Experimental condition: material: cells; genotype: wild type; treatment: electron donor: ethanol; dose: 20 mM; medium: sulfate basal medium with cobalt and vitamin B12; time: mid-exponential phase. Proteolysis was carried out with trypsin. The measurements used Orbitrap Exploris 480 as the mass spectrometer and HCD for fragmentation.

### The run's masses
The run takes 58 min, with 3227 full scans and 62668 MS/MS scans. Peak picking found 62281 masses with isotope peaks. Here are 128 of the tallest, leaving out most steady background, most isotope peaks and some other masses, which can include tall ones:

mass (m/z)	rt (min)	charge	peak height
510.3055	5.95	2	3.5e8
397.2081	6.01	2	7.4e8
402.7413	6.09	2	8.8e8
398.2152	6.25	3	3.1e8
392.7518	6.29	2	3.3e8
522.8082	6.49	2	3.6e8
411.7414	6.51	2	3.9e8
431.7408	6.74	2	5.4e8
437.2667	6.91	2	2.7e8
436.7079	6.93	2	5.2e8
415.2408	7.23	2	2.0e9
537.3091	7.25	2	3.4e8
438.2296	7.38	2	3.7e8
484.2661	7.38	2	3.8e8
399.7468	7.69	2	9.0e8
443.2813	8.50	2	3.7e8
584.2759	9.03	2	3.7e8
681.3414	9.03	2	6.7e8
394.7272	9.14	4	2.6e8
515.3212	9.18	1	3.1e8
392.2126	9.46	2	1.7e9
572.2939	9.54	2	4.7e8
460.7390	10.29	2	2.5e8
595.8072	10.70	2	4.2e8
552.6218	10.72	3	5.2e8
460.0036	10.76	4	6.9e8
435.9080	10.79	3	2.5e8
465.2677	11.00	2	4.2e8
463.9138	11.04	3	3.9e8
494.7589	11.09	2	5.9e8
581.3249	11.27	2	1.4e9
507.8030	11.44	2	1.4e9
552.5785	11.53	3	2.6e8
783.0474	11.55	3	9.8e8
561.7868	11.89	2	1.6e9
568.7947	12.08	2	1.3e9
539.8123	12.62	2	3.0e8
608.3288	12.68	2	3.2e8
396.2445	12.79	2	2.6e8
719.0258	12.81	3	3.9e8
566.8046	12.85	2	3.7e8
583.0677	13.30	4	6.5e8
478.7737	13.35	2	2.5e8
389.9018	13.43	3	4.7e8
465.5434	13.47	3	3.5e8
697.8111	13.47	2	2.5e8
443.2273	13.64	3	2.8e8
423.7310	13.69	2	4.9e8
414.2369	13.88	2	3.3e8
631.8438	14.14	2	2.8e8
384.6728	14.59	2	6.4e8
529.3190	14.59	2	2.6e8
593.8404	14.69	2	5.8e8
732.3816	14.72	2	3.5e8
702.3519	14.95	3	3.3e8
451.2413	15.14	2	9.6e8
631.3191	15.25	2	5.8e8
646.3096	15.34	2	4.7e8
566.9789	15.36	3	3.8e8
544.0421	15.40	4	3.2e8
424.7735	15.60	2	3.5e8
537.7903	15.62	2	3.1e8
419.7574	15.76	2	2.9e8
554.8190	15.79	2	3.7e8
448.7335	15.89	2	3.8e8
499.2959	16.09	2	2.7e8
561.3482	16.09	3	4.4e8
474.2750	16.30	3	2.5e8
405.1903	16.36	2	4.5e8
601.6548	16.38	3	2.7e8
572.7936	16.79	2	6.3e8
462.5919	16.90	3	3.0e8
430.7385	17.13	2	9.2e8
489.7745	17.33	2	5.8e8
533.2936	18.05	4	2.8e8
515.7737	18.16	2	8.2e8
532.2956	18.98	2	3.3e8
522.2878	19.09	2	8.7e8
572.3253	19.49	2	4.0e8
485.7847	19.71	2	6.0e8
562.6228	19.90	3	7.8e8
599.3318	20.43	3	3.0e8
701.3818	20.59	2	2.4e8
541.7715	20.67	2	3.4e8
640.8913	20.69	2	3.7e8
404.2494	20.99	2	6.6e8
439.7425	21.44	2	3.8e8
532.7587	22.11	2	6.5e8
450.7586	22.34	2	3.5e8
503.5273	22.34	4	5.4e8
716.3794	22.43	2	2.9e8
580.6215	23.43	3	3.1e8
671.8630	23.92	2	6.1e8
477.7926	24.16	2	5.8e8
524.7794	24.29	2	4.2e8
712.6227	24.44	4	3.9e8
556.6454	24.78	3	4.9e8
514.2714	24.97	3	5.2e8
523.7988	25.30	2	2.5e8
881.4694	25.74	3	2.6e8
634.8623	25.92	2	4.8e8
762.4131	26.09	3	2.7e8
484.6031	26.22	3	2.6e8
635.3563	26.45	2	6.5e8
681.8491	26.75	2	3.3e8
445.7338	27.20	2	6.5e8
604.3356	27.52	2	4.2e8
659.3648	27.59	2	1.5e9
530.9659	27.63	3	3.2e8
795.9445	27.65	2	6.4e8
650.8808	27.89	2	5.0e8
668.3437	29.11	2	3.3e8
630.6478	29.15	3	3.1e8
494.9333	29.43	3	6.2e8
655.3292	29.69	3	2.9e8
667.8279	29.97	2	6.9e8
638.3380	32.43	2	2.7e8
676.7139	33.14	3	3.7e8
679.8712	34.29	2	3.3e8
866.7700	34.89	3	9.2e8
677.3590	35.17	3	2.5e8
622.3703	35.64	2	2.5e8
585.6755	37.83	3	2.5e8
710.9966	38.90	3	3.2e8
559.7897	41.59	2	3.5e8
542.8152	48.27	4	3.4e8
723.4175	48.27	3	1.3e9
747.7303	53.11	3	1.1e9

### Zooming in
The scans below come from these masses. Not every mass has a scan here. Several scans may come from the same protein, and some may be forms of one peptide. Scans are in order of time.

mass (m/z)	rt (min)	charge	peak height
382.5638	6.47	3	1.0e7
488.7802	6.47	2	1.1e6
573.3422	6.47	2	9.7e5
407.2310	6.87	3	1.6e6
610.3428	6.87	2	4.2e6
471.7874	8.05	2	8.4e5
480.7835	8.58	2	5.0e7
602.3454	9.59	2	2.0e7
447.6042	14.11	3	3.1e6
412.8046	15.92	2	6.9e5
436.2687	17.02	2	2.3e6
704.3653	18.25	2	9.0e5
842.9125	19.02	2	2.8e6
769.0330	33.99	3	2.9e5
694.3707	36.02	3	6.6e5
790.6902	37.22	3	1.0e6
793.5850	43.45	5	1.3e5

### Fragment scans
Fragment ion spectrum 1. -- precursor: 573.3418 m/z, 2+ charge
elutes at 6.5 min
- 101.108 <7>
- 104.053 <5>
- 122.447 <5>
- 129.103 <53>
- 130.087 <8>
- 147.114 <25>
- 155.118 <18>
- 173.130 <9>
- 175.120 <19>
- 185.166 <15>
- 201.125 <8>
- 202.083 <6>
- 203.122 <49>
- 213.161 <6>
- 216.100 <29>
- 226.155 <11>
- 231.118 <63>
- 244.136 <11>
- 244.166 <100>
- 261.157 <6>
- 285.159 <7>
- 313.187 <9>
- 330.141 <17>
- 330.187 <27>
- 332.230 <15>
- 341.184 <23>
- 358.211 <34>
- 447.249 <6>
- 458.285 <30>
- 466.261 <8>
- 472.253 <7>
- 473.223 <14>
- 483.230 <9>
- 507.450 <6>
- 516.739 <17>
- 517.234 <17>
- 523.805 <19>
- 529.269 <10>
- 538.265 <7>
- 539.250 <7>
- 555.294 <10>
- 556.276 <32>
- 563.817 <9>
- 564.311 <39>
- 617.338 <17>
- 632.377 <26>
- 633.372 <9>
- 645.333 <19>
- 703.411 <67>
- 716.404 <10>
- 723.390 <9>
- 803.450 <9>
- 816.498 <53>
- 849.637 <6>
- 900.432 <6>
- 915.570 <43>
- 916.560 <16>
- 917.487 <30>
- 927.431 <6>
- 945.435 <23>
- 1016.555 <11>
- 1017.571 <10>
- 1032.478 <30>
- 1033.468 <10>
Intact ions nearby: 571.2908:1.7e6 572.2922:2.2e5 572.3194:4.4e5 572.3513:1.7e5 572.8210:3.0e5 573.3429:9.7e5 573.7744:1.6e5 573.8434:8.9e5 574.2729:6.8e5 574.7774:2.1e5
Peptide call: VMVIAGKDKGK
ID confidence: almost certain, 99%
Could also be: none
From: Large ribosomal subunit protein uL24 (rplX, A0A4V0YR37, Solidesulfovibrio carbinolicus)
Annotation: 147.114 -> y1, 332.230 -> y3, 632.377 -> y6, 703.411 -> y7, 816.498 -> y8, 915.570 -> y9, 458.285 -> y9²⁺, 523.805 -> y10²⁺, 231.118 -> b2, 330.187 -> b3, 129.103 -> y1-H2O, 130.087 -> y1-NH3, 203.122 -> a2, 101.108 -> K immonium, 104.053 -> M immonium
Apparently also in the isolation window: KVNSVAVNASR, charge 2, m/z 572.83; its peaks: 175.120 -> y1, 617.338 -> y6, 716.404 -> y7, 917.487 -> y9, 1016.555 -> y10

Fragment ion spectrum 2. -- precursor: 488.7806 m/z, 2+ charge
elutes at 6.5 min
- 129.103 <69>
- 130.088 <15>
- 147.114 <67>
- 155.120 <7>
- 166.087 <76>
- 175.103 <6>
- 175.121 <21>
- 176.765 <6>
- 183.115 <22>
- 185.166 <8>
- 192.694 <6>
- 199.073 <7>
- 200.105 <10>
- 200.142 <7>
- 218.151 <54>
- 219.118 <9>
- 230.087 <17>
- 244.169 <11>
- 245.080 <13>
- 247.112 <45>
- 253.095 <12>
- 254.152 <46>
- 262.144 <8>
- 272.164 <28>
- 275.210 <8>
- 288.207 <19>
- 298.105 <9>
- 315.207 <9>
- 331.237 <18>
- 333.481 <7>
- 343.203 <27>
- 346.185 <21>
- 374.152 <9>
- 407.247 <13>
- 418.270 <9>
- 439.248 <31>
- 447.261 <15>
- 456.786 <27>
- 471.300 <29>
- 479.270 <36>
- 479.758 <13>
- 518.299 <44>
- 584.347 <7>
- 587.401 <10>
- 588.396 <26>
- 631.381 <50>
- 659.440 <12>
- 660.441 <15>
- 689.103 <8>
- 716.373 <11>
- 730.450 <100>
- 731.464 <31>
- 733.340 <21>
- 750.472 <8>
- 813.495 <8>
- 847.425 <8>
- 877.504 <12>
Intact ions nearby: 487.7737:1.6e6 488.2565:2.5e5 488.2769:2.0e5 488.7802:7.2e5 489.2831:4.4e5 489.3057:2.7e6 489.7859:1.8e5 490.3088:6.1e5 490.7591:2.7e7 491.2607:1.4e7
Peptide call: VM[+15.9949]VIAGKDK
ID confidence: almost certain, 99%
Could also be: none
From: Large ribosomal subunit protein uL24 (rplX, A0A4V0YR37, Solidesulfovibrio carbinolicus)
Annotation: 147.114 -> y1, 262.144 -> y2, 447.261 -> y4, 518.299 -> y5, 631.381 -> y6, 730.450 -> y7, 439.248 -> y8²⁺, 247.112 -> b2, 346.185 -> b3, 129.103 -> y1-H2O, 130.088 -> y1-NH3, 813.495 -> y8-CH4SO, 407.247 -> y8-CH4SO²⁺, 183.115 -> b2-CH4SO, 219.118 -> a2, 456.786 -> parent-CH4SO²⁺

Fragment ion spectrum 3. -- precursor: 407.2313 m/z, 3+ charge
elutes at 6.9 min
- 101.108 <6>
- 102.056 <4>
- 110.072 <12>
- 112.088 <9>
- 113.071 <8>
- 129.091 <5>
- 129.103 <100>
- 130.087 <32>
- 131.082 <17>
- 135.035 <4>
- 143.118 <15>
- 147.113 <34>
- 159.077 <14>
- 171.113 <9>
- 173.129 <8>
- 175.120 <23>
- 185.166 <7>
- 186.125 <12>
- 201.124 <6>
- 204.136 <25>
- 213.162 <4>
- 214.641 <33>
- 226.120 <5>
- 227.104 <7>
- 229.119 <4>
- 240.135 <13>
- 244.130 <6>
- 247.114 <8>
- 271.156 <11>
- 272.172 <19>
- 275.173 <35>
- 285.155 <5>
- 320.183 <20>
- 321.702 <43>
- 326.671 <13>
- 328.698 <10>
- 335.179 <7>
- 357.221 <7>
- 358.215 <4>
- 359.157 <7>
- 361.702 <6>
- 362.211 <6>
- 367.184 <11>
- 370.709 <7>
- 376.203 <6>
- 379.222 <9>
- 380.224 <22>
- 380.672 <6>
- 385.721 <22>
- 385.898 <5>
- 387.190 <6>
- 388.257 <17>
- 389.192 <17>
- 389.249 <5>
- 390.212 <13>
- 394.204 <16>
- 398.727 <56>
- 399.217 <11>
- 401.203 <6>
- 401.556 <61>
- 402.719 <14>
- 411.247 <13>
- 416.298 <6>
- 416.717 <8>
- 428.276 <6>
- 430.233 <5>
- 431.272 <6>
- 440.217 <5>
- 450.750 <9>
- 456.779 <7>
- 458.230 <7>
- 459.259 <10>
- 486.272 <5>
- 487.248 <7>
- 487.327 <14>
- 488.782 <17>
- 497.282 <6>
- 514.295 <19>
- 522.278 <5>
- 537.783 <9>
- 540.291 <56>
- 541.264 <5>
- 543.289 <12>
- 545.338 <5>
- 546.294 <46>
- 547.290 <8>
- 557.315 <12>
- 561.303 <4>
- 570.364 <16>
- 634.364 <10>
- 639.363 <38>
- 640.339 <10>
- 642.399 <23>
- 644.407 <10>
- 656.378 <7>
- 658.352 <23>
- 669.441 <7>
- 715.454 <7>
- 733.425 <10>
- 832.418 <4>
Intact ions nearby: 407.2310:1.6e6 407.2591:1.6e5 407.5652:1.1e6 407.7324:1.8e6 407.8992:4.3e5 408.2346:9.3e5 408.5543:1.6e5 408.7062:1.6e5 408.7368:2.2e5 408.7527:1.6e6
Peptide call: KDDKVM[+15.9949]VIAGK
ID confidence: almost certain, 99%
Could also be: none
From: Large ribosomal subunit protein uL24 (rplX, A0A4V0YR37, Solidesulfovibrio carbinolicus)
Annotation: 147.113 -> y1, 204.136 -> y2, 275.173 -> y3, 388.257 -> y4, 487.327 -> y5, 634.364 -> y6, 733.425 -> y7, 431.272 -> y8²⁺, 488.782 -> y9²⁺, 546.294 -> y10²⁺, 244.130 -> b2, 359.157 -> b3, 487.248 -> b4, 367.184 -> b6²⁺, 832.418 -> b7, 416.717 -> b7²⁺, 129.103 -> y1-H2O, 130.087 -> y1-NH3, 186.125 -> y2-H2O, 570.364 -> y6-CH4SO, 456.779 -> y9-CH4SO²⁺, 514.295 -> y10-CH4SO²⁺, 537.783 -> y10-NH3²⁺, 226.120 -> b2-H2O, 227.104 -> b2-NH3, 285.155 -> b5-NH3²⁺, 101.108 -> a1, 459.259 -> a4, 385.898 -> parent-CH4SO³⁺, 401.556 -> parent-NH3³⁺, 458.230 -> internal-DDKV

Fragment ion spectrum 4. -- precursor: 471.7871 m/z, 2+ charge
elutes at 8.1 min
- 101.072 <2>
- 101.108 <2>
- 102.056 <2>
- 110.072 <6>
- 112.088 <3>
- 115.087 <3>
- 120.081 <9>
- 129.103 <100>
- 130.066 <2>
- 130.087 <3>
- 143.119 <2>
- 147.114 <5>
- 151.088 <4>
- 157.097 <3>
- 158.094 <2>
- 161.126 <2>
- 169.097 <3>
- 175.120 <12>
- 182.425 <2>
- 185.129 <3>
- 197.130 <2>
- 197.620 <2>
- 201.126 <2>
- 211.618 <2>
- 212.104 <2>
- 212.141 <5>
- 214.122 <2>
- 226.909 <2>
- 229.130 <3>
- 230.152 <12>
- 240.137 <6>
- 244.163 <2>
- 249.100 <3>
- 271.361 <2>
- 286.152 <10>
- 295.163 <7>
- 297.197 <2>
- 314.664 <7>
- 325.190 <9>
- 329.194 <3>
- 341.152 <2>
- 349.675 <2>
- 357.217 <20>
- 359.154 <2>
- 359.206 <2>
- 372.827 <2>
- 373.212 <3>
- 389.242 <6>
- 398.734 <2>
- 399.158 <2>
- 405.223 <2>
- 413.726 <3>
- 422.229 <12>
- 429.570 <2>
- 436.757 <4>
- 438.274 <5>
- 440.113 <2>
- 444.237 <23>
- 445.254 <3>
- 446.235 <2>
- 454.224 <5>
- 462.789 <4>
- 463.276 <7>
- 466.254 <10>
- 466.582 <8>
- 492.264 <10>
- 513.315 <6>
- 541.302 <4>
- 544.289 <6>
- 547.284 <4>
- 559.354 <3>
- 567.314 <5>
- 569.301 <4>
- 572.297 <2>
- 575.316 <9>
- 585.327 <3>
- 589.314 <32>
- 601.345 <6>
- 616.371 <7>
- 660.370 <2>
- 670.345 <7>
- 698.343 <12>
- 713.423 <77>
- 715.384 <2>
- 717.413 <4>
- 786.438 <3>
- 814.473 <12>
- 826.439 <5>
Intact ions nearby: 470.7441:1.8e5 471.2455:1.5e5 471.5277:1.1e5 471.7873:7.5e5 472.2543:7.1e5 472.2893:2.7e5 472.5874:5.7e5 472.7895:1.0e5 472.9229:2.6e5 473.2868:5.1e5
Peptide call: KTPGGIIEK
ID confidence: almost certain, 99%
Could also be: none
From: Large ribosomal subunit protein uL24 (rplX, A0A4V0YR37, Solidesulfovibrio carbinolicus)
Annotation: 147.114 -> y1, 389.242 -> y3, 559.354 -> y5, 616.371 -> y6, 713.423 -> y7, 357.217 -> y7²⁺, 814.473 -> y8, 230.152 -> b2, 398.734 -> b8²⁺, 129.103 -> y1-H2O, 130.087 -> y1-NH3, 212.141 -> b2-H2O, 101.108 -> a1, 463.276 -> parent-NH3²⁺, 212.104 -> internal-PGG, 325.190 -> internal-PGGI, 438.274 -> internal-PGGII, 567.314 -> internal-PGGIIE, 102.056 -> E immonium

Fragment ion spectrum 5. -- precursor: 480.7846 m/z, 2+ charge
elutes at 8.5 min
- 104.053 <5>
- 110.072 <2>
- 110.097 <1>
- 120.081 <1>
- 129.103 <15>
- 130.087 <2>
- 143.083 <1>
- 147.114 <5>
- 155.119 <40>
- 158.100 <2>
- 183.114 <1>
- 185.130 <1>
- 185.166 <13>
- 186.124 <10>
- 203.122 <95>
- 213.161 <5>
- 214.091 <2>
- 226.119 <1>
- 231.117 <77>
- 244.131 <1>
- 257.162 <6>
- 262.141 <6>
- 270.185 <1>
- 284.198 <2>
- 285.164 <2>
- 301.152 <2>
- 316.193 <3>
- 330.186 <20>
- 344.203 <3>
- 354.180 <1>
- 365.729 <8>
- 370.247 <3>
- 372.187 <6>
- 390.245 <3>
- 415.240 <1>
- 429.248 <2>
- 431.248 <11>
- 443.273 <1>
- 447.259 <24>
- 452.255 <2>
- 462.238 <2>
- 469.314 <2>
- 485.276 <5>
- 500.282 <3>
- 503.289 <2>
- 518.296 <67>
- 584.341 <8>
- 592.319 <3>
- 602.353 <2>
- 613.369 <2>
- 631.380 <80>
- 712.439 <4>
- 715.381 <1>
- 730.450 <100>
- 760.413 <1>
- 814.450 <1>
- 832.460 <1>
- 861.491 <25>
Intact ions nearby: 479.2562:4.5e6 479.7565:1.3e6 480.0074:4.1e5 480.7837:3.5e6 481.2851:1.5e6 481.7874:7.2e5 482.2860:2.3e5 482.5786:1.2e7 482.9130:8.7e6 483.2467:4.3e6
Compared with scan 2, this peptide measures about 15.99 Da lighter. Shared peaks include scan 2's y1, y2, y4, y5, y6 and y7. Moved by the same mass, divided by the ion's charge: scan 2's b2 to 231.117, b3 to 330.186, y8²⁺ to 431.248.
Peptide call: VMVIAGKDK
ID confidence: almost certain, 99%
Could also be: none
From: Large ribosomal subunit protein uL24 (rplX, A0A4V0YR37, Solidesulfovibrio carbinolicus)
Annotation: 147.114 -> y1, 262.141 -> y2, 447.259 -> y4, 518.296 -> y5, 631.380 -> y6, 316.193 -> y6²⁺, 730.450 -> y7, 365.729 -> y7²⁺, 861.491 -> y8, 431.248 -> y8²⁺, 231.117 -> b2, 330.186 -> b3, 443.273 -> b4, 814.450 -> b8, 129.103 -> y1-H2O, 130.087 -> y1-NH3, 244.131 -> y2-H2O, 429.248 -> y4-H2O, 500.282 -> y5-H2O, 613.369 -> y6-H2O, 712.439 -> y7-H2O, 203.122 -> a2, 185.130 -> internal-IA, 185.166 -> internal-VI-CO, 186.124 -> internal-GK, 213.161 -> internal-VI, 257.162 -> internal-AGK, 284.198 -> internal-VIA, 301.152 -> internal-GKD, 344.203 -> internal-MVI, 370.247 -> internal-IAGK, 372.187 -> internal-AGKD, 415.240 -> internal-MVIA, 104.053 -> M immonium

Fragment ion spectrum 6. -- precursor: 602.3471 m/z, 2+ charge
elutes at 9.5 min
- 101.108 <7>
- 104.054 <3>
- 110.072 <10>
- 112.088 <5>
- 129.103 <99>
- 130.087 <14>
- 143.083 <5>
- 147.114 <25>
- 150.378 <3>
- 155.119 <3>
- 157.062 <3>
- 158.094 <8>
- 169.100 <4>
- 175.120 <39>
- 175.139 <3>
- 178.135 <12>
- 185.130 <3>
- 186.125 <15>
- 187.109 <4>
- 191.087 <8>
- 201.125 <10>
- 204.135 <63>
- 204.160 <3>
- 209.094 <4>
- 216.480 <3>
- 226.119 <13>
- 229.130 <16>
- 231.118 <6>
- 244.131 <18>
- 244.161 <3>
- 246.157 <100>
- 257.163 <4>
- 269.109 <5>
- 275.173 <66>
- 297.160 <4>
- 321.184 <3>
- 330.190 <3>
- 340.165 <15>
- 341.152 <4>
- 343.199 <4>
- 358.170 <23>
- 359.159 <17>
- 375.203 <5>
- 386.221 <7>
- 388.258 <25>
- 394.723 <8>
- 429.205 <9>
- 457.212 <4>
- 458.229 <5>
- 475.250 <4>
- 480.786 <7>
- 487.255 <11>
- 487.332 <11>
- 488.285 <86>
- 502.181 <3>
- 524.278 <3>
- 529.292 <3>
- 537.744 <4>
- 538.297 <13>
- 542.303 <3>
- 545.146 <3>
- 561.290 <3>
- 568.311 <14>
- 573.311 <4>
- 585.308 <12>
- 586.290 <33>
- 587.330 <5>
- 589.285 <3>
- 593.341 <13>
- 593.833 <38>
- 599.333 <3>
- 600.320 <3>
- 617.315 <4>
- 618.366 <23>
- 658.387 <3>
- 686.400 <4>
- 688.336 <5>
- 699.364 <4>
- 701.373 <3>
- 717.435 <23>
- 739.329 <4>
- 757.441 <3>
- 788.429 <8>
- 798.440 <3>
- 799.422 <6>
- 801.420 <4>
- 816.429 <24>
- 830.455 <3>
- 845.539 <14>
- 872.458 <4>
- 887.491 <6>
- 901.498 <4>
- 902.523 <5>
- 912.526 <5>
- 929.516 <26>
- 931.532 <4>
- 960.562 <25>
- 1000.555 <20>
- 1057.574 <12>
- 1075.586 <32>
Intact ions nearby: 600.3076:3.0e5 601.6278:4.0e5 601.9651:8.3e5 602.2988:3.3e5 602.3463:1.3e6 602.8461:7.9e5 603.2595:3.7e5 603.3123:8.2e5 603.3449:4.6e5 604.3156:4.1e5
Against scan 3, this peptide measures about 15.99 Da lighter. Recurring here: that scan's b2, b3, b4, y1, y2, y3, y4 and y5. Moved by the same mass, divided by the ion's charge: scan 3's b7 to 816.429, y6 to 618.366, y7 to 717.435, y9²⁺ to 480.786, y10²⁺ to 538.297.
Peptide call: KDDKVMVIAGK
ID confidence: almost certain, 99%
Could also be: none
From: Large ribosomal subunit protein uL24 (rplX, A0A4V0YR37, Solidesulfovibrio carbinolicus)
Annotation: 147.114 -> y1, 204.135 -> y2, 275.173 -> y3, 388.258 -> y4, 487.332 -> y5, 618.366 -> y6, 717.435 -> y7, 845.539 -> y8, 960.562 -> y9, 480.786 -> y9²⁺, 1075.586 -> y10, 538.297 -> y10²⁺, 244.131 -> b2, 359.159 -> b3, 487.255 -> b4, 816.429 -> b7, 929.516 -> b8, 1000.555 -> b9, 1057.574 -> b10, 529.292 -> b10²⁺, 129.103 -> y1-H2O, 130.087 -> y1-NH3, 186.125 -> y2-H2O, 187.109 -> y2-NH3, 257.163 -> y3-H2O, 226.119 -> b2-H2O, 341.152 -> b3-H2O, 568.311 -> b5-H2O, 699.364 -> b6-H2O, 101.108 -> a1, 593.341 -> parent-H2O²⁺, 593.833 -> parent-NH3²⁺, 185.130 -> internal-IA, 231.118 -> internal-VM, 343.199 -> internal-DKV, 458.229 -> internal-DDKV, 104.054 -> M immonium

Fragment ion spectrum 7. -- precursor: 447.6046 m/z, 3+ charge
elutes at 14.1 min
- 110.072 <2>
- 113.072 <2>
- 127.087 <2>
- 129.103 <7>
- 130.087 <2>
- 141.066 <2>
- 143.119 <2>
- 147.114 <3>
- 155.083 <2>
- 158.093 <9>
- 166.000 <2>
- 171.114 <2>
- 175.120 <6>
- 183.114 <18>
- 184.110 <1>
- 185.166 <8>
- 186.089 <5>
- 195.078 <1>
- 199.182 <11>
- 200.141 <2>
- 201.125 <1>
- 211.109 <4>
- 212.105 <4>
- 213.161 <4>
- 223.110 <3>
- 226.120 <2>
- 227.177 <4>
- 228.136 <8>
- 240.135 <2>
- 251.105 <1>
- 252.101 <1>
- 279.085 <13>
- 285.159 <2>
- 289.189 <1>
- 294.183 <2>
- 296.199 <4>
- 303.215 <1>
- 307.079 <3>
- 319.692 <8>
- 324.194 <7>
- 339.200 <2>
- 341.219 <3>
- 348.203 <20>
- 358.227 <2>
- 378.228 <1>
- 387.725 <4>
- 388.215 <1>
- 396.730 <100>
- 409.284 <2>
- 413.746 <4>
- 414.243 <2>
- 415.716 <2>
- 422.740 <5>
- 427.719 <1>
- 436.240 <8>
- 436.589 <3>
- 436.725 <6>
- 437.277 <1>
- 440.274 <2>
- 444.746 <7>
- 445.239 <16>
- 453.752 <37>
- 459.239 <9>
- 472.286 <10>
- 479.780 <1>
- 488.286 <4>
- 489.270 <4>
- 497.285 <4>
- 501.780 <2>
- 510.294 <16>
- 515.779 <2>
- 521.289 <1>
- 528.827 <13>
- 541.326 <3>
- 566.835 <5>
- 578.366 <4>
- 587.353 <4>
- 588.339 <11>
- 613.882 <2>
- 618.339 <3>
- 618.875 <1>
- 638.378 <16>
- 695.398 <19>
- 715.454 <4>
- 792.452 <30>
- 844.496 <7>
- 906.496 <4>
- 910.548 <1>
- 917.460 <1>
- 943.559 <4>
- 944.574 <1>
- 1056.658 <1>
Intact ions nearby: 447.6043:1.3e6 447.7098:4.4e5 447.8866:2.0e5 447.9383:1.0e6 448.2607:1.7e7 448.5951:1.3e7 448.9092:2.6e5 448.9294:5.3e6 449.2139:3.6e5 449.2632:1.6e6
Peptide call: NAVLVEKVNQVK
ID confidence: almost certain, 99%
Could also be: none
From: Large ribosomal subunit protein uL24 (rplX, A0A4V0YR37, Solidesulfovibrio carbinolicus)
Annotation: 147.114 -> y1, 488.286 -> y4, 587.353 -> y5, 294.183 -> y5²⁺, 715.454 -> y6, 358.227 -> y6²⁺, 844.496 -> y7, 943.559 -> y8, 472.286 -> y8²⁺, 1056.658 -> y9, 528.827 -> y9²⁺, 578.366 -> y10²⁺, 613.882 -> y11²⁺, 186.089 -> b2, 285.159 -> b3, 129.103 -> y1-H2O, 130.087 -> y1-NH3, 413.746 -> y7-H2O²⁺, 414.243 -> y7-NH3²⁺, 158.093 -> a2

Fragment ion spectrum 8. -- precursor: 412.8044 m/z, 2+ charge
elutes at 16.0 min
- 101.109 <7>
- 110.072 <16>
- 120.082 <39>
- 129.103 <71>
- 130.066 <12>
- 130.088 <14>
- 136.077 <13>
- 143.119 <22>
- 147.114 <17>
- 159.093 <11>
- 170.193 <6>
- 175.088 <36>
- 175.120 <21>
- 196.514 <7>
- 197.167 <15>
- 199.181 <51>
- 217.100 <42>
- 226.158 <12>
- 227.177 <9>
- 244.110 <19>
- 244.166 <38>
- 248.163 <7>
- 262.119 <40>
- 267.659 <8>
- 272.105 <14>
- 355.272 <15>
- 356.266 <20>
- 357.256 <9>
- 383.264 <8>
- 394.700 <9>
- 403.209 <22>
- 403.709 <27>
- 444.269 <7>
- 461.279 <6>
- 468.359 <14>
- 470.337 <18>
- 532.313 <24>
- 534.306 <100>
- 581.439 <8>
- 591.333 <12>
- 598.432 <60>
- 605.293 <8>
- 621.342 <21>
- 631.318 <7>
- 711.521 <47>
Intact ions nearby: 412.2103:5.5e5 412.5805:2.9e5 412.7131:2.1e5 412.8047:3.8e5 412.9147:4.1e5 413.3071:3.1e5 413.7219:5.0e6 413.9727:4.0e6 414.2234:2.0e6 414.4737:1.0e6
Peptide call: ILKILPK
ID confidence: almost certain, 99%
Could also be: none
From: Large ribosomal subunit protein uL24 (rplX, A0A4V0YR37, Solidesulfovibrio carbinolicus)
Annotation: 147.114 -> y1, 244.166 -> y2, 357.256 -> y3, 470.337 -> y4, 598.432 -> y5, 711.521 -> y6, 356.266 -> y6²⁺, 227.177 -> b2, 355.272 -> b3, 468.359 -> b4, 581.439 -> b5, 129.103 -> y1-H2O, 130.088 -> y1-NH3, 226.158 -> y2-H2O, 199.181 -> a2, 101.109 -> K immonium
Apparently also in the isolation window: KMAIFLADKAK, charge 3, m/z 412.58; its peaks: 444.269 -> b4, 461.279 -> y4, 532.313 -> y5, 591.333 -> b5

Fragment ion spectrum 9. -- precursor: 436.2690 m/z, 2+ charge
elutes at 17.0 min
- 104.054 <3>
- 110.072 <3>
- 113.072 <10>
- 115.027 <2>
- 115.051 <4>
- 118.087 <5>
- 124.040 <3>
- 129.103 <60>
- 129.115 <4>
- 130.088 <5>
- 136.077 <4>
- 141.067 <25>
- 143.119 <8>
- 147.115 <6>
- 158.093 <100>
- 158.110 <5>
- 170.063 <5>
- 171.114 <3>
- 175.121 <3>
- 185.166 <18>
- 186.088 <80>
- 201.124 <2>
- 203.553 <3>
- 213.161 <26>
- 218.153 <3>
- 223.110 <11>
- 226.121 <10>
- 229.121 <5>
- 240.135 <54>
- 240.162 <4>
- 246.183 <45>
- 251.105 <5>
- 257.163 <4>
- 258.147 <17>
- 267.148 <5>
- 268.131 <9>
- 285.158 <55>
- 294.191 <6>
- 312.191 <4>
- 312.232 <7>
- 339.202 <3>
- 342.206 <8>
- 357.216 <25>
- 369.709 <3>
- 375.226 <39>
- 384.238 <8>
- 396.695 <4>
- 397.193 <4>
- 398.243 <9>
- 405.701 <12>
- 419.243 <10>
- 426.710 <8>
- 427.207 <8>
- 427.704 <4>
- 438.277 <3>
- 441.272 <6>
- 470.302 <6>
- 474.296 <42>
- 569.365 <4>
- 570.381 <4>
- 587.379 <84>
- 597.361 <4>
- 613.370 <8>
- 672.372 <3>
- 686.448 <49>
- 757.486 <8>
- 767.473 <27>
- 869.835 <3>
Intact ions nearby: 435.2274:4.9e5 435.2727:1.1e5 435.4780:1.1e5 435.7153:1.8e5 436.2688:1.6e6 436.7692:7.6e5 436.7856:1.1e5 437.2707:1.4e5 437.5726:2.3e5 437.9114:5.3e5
Relative to scan 7, this peptide measures about 469.27 Da lighter. The peaks in common include scan 7's b2 and b3. Moved by the same mass: scan 7's y5 to 118.087 (y1 here), y6 to 246.183 (y2 here), y7 to 375.226 (y3 here), y8 to 474.296 (y4 here), y9 to 587.379 (y5 here).
Peptide call: NAVLVEKV
ID confidence: almost certain, 99%
Could also be: none
From: Large ribosomal subunit protein uL24 (rplX, A0A4V0YR37, Solidesulfovibrio carbinolicus)
Annotation: 118.087 -> y1, 246.183 -> y2, 375.226 -> y3, 474.296 -> y4, 587.379 -> y5, 294.191 -> y5²⁺, 686.448 -> y6, 757.486 -> y7, 186.088 -> b2, 285.158 -> b3, 398.243 -> b4, 357.216 -> y3-H2O, 569.365 -> y5-H2O, 267.148 -> b3-H2O, 268.131 -> b3-NH3, 158.093 -> a2, 257.163 -> a3, 143.119 -> internal-AV-CO, 171.114 -> internal-AV, 185.166 -> internal-VL-CO, 201.124 -> internal-VE-CO, 213.161 -> internal-VL, 229.121 -> internal-VE, 240.135 -> internal-EK-H2O, 258.147 -> internal-EK, 312.232 -> internal-VLV, 342.206 -> internal-LVE, 441.272 -> internal-VLVE, 470.302 -> internal-LVEK

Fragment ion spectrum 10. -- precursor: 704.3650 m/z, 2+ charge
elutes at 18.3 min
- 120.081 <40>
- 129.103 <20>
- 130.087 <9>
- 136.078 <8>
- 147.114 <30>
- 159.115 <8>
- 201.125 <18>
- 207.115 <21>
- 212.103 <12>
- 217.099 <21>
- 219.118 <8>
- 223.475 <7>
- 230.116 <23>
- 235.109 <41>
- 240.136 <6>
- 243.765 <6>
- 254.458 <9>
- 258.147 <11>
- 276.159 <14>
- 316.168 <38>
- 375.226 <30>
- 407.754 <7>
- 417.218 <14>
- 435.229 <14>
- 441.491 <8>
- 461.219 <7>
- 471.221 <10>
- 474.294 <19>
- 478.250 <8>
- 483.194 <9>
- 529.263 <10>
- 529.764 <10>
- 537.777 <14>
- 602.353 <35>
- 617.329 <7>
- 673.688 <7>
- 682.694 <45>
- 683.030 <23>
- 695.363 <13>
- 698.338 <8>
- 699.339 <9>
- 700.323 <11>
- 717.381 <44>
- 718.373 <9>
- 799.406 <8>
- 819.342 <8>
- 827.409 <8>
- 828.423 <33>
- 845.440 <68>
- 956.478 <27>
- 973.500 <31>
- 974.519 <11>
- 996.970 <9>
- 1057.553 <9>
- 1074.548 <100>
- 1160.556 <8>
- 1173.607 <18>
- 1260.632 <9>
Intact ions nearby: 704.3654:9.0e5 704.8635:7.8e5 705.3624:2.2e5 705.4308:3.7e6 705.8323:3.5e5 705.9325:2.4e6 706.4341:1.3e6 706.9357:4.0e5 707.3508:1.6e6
Peptide call: FSVTQQDGAVVEK
ID confidence: almost certain, 99%
Could also be: none
From: 1,4-alpha-glucan branching enzyme GlgB (glgB, A0A4V0YQW5, Solidesulfovibrio carbinolicus)
Annotation: 147.114 -> y1, 276.159 -> y2, 375.226 -> y3, 474.294 -> y4, 602.353 -> y6, 717.381 -> y7, 845.440 -> y8, 973.500 -> y9, 1074.548 -> y10, 537.777 -> y10²⁺, 1173.607 -> y11, 235.109 -> b2, 435.229 -> b4, 129.103 -> y1-H2O, 130.087 -> y1-NH3, 258.147 -> y2-H2O, 956.478 -> y9-NH3, 478.250 -> y9-H2O²⁺, 529.263 -> y10-NH3²⁺, 217.099 -> b2-H2O, 316.168 -> b3-H2O, 417.218 -> b4-H2O, 207.115 -> a2, 695.363 -> parent-H2O²⁺, 201.125 -> internal-VT, 212.103 -> internal-TQ-H2O, 230.116 -> internal-TQ, 120.081 -> F immonium, 529.764 -> y10-NH3²⁺ M+1

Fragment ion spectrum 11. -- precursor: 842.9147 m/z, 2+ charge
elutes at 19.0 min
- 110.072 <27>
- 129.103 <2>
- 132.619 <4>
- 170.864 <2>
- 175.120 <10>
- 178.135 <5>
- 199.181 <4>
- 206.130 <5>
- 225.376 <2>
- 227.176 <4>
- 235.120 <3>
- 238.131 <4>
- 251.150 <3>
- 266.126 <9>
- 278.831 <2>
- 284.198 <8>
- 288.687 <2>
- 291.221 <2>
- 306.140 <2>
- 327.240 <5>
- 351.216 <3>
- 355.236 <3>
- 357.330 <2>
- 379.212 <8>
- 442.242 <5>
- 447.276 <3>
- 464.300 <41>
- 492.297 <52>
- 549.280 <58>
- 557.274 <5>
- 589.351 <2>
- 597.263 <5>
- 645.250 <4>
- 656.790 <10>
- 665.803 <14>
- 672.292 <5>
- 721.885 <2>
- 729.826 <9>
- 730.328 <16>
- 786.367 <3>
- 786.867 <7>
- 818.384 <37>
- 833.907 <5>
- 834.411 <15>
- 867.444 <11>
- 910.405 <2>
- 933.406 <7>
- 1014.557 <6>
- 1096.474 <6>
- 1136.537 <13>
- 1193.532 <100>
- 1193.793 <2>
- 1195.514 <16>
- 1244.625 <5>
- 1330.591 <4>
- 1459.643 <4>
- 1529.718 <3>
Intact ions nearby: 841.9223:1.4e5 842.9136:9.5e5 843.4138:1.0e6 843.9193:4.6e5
Peptide call: LLGAHPYDGPDGPGYR
ID confidence: almost certain, 99%
Could also be: none
From: 1,4-alpha-glucan branching enzyme GlgB (glgB, A0A4V0YQW5, Solidesulfovibrio carbinolicus)
Annotation: 175.120 -> y1, 549.280 -> y5, 818.384 -> y8, 933.406 -> y9, 1096.474 -> y10, 1193.532 -> y11, 597.263 -> y11²⁺, 1330.591 -> y12, 665.803 -> y12²⁺, 729.826 -> y14²⁺, 786.367 -> y15²⁺, 227.176 -> b2, 284.198 -> b3, 355.236 -> b4, 492.297 -> b5, 589.351 -> b6, 867.444 -> b8, 1136.537 -> b11, 656.790 -> y12-H2O²⁺, 199.181 -> a2, 327.240 -> a4, 464.300 -> a5, 833.907 -> parent-H2O²⁺, 834.411 -> parent-NH3²⁺, 235.120 -> internal-HP, 266.126 -> internal-GAH, 379.212 -> internal-LGAH, 645.250 -> internal-PYDGPD, 110.072 -> H immonium

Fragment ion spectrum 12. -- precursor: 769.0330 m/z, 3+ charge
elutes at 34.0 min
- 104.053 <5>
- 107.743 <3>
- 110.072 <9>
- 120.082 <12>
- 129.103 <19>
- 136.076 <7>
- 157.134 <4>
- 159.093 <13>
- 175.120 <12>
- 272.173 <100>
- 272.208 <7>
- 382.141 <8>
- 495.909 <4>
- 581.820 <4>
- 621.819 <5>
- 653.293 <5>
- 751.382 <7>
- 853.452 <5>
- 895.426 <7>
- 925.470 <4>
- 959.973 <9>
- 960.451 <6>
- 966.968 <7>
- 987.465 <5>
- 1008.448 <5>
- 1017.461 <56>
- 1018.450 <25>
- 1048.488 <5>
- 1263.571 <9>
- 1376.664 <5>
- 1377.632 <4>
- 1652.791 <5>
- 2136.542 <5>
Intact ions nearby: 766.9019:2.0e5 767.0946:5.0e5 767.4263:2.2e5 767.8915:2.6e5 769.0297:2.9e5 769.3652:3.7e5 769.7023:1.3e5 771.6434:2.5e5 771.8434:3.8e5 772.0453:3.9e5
Peptide call: DAWSLGRFDGTGLFEHEDPR
ID confidence: highly likely, 90%
Could also be: none
From: 1,4-alpha-glucan branching enzyme GlgB (glgB, A0A4V0YQW5, Solidesulfovibrio carbinolicus)
Annotation: 175.120 -> y1, 272.173 -> y2, 966.968 -> y17²⁺, 1048.488 -> b9, 1263.571 -> b12, 1376.664 -> b13, 1652.791 -> b15, 895.426 -> b16²⁺, 1017.461 -> b18²⁺, 1008.448 -> b18-H2O²⁺, 382.141 -> internal-HED, 110.072 -> H immonium, 120.082 -> F immonium, 159.093 -> W immonium

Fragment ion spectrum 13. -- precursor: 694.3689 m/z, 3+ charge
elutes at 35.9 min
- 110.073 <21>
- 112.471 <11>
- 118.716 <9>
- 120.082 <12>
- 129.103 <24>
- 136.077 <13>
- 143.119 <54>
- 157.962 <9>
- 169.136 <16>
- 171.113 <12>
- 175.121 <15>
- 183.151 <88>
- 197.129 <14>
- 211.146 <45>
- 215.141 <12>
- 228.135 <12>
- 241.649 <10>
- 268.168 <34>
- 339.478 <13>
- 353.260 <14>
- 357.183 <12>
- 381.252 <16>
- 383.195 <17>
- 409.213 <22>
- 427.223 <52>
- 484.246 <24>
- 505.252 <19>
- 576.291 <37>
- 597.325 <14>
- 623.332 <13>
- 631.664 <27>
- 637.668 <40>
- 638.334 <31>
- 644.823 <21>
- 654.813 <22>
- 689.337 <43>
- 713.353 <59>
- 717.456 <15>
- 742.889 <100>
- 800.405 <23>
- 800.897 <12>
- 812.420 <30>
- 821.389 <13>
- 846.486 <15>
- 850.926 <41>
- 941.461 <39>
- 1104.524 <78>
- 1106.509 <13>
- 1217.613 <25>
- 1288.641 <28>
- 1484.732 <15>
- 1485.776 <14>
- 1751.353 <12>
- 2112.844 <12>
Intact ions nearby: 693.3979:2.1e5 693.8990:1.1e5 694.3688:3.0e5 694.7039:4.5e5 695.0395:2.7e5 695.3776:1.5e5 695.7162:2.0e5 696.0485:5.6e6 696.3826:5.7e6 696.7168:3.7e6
Peptide call: GLPLTDPVAIYEVHAGSWR
ID confidence: almost certain, 99%
Could also be: none
From: 1,4-alpha-glucan branching enzyme GlgB (glgB, A0A4V0YQW5, Solidesulfovibrio carbinolicus)
Annotation: 175.121 -> y1, 505.252 -> y4, 576.291 -> y5, 713.353 -> y6, 357.183 -> y6²⁺, 812.420 -> y7, 941.461 -> y8, 1104.524 -> y9, 1217.613 -> y10, 1288.641 -> y11, 644.823 -> y11²⁺, 742.889 -> y13²⁺, 800.405 -> y14²⁺, 850.926 -> y15²⁺, 637.668 -> y17³⁺, 171.113 -> b2, 268.168 -> b3, 381.252 -> b4, 597.325 -> b6, 846.486 -> b9-H2O, 143.119 -> a2, 169.136 -> internal-PV-CO, 183.151 -> internal-LP-CO, 197.129 -> internal-PV, 211.146 -> internal-LP, 215.141 -> internal-LT, 383.195 -> internal-DPVA, 427.223 -> internal-PLTD, 110.073 -> H immonium, 136.077 -> Y immonium

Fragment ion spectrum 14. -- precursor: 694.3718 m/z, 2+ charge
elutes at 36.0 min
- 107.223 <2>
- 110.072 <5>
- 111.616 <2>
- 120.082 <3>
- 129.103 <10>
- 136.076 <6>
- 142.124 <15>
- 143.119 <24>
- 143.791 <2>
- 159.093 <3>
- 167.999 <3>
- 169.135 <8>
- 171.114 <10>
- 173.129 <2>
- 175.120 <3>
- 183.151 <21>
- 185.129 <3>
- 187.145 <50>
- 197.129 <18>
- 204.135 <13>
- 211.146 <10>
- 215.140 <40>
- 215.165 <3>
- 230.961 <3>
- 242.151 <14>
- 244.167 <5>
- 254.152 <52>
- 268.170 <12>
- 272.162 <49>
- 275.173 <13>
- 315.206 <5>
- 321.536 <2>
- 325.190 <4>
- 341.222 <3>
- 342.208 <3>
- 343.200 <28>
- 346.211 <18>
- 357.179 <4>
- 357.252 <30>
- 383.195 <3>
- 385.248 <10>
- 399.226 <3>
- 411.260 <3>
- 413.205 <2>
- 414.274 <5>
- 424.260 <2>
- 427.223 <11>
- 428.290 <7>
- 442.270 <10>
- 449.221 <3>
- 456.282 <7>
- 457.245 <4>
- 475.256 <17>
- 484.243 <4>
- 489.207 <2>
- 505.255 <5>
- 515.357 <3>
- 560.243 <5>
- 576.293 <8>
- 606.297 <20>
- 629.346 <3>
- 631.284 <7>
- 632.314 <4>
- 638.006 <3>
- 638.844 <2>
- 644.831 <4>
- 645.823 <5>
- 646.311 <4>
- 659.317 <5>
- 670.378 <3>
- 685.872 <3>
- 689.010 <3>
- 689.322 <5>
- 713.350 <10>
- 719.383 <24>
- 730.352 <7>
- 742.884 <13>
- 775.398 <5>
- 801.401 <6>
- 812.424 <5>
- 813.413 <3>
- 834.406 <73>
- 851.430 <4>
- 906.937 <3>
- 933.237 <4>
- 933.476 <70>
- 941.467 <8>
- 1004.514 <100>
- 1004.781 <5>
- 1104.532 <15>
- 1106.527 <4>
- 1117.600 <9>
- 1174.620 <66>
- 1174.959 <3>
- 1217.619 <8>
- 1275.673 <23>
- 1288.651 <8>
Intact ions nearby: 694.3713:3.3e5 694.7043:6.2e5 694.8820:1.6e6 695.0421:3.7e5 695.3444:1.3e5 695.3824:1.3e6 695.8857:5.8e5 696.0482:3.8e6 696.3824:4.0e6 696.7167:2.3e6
Against scan 13, this peptide measures about 693.36 Da lighter. The two peak together, so the shorter may have broken off the longer in the ion source. Shared peaks include that scan's y5, y6, y6²⁺, y8, y9, y10, y11 and y11²⁺.
Peptide call: VAIYEVHAGSWR
ID confidence: more likely than not, 80%
Could also be: anything else (less likely, 20%)
From: 1,4-alpha-glucan branching enzyme GlgB (glgB, A0A4V0YQW5, Solidesulfovibrio carbinolicus), if the peptide is right
Annotation: 175.120 -> y1, 505.255 -> y4, 576.293 -> y5, 713.350 -> y6, 357.179 -> y6²⁺, 941.467 -> y8, 1104.532 -> y9, 1217.619 -> y10, 1288.651 -> y11, 644.831 -> y11²⁺, 171.114 -> b2, 812.424 -> b7, 143.119 -> a2, 110.072 -> H immonium, 136.076 -> Y immonium, 159.093 -> W immonium

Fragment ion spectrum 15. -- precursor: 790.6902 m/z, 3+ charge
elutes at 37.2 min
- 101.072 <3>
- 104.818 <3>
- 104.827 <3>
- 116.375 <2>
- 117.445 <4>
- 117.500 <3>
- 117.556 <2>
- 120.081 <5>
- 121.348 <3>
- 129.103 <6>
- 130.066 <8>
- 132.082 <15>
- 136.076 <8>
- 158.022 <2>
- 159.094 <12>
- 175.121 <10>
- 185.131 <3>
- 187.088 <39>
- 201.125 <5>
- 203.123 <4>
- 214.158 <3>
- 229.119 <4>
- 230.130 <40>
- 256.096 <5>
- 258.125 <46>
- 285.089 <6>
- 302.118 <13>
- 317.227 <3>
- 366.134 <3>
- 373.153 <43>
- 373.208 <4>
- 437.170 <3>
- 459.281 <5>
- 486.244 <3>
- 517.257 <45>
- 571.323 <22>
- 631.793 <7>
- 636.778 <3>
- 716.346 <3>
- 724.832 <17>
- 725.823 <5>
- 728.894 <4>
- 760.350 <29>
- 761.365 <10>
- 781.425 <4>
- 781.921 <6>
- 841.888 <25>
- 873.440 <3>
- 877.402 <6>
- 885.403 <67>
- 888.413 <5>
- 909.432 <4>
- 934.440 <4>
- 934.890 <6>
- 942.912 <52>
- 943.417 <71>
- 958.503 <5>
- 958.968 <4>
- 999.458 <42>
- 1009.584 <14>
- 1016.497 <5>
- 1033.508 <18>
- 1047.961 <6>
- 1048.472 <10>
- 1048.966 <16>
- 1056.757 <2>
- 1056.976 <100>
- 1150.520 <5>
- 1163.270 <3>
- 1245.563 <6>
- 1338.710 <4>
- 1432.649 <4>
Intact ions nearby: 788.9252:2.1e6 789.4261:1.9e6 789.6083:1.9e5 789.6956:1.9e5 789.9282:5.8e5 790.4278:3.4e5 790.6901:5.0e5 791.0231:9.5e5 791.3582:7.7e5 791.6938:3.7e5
Peptide call: AWDLDSYAWNDGAWMEQRR
ID confidence: almost certain, 99%
Could also be: none
From: 1,4-alpha-glucan branching enzyme GlgB (glgB, A0A4V0YQW5, Solidesulfovibrio carbinolicus)
Annotation: 175.121 -> y1, 459.281 -> y3, 1033.508 -> y8, 517.257 -> y8²⁺, 631.793 -> y10²⁺, 724.832 -> y11²⁺, 760.350 -> y12²⁺, 841.888 -> y13²⁺, 885.403 -> y14²⁺, 942.912 -> y15²⁺, 999.458 -> y16²⁺, 1056.976 -> y17²⁺, 258.125 -> b2, 373.153 -> b3, 486.244 -> b4, 888.413 -> y6-NH3, 1245.563 -> y10-NH3, 1047.961 -> y17-H2O²⁺, 230.130 -> a2, 201.125 -> internal-DL-CO, 229.119 -> internal-DL, 302.118 -> internal-WD, 366.134 -> internal-DSY, 437.170 -> internal-DSYA, 101.072 -> Q immonium, 136.076 -> Y immonium, 159.094 -> W immonium, 943.417 -> y15²⁺ M+1

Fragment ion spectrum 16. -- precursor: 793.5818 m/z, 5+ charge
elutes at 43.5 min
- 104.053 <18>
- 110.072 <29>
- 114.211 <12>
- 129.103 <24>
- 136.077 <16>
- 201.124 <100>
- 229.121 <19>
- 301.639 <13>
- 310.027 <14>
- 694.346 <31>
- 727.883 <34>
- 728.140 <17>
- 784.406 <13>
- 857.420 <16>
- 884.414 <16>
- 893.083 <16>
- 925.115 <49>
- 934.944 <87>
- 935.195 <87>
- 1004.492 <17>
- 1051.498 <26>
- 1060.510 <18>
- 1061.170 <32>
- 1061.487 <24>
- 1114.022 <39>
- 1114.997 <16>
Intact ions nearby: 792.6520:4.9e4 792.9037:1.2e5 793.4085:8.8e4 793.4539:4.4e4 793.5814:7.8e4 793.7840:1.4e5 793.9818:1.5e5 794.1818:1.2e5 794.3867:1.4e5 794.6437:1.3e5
Peptide call: DLGFTHIEFMPLAEHPLDESWGYQVGHYFSPTSR
ID confidence: about even, 60%
Could also be: anything else (about even, 40%)
From: 1,4-alpha-glucan branching enzyme GlgB (glgB, A0A4V0YQW5, Solidesulfovibrio carbinolicus), if the peptide is right
Annotation: 694.346 -> y6, 857.420 -> y7, 1051.498 -> y9, 925.115 -> y24³⁺, 229.121 -> b2, 784.406 -> b7, 1060.510 -> b9, 201.124 -> a2, 104.053 -> M immonium, 110.072 -> H immonium, 136.077 -> Y immonium

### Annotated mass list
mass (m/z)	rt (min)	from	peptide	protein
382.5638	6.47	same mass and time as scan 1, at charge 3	VMVIAGKDKGK	rplX
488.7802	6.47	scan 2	VM[+15.9949]VIAGKDK	rplX
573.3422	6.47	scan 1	VMVIAGKDKGK	rplX
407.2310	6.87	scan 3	KDDKVM[+15.9949]VIAGK	rplX
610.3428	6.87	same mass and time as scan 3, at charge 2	KDDKVM[+15.9949]VIAGK	rplX
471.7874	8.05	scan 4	KTPGGIIEK	rplX
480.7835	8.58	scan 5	VMVIAGKDK	rplX
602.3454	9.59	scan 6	KDDKVMVIAGK	rplX
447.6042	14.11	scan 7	NAVLVEKVNQVK	rplX
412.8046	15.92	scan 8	ILKILPK	rplX
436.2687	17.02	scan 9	NAVLVEKV	rplX
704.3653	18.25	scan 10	FSVTQQDGAVVEK	glgB
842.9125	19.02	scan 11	LLGAHPYDGPDGPGYR	glgB
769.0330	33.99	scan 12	DAWSLGRFDGTGLFEHEDPR	glgB
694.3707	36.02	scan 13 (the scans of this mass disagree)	GLPLTDPVAIYEVHAGSWR	glgB
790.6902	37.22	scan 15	AWDLDSYAWNDGAWMEQRR	glgB
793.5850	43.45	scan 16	DLGFTHIEFMPLAEHPLDESWGYQVGHYFSPTSR (uncertain)	glgB, if the peptide is right

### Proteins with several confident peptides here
- Scans 1, 2, 3, 4, 5, 6, 7, 8 and 9: 7 peptides of Large ribosomal subunit protein uL24 (rplX, A0A4V0YR37, Solidesulfovibrio carbinolicus). These scans cover residues 8-22, 26-32, 34-45 and 55-63 of its 107 residues.
- Scans 10, 11, 12, 13 and 15: 5 peptides of 1,4-alpha-glucan branching enzyme GlgB (glgB, A0A4V0YQW5, Solidesulfovibrio carbinolicus). These scans cover residues 36-51, 102-114, 132-150, 153-171 and 262-281 of its 643 residues. Scans 14 and 16 may belong here too.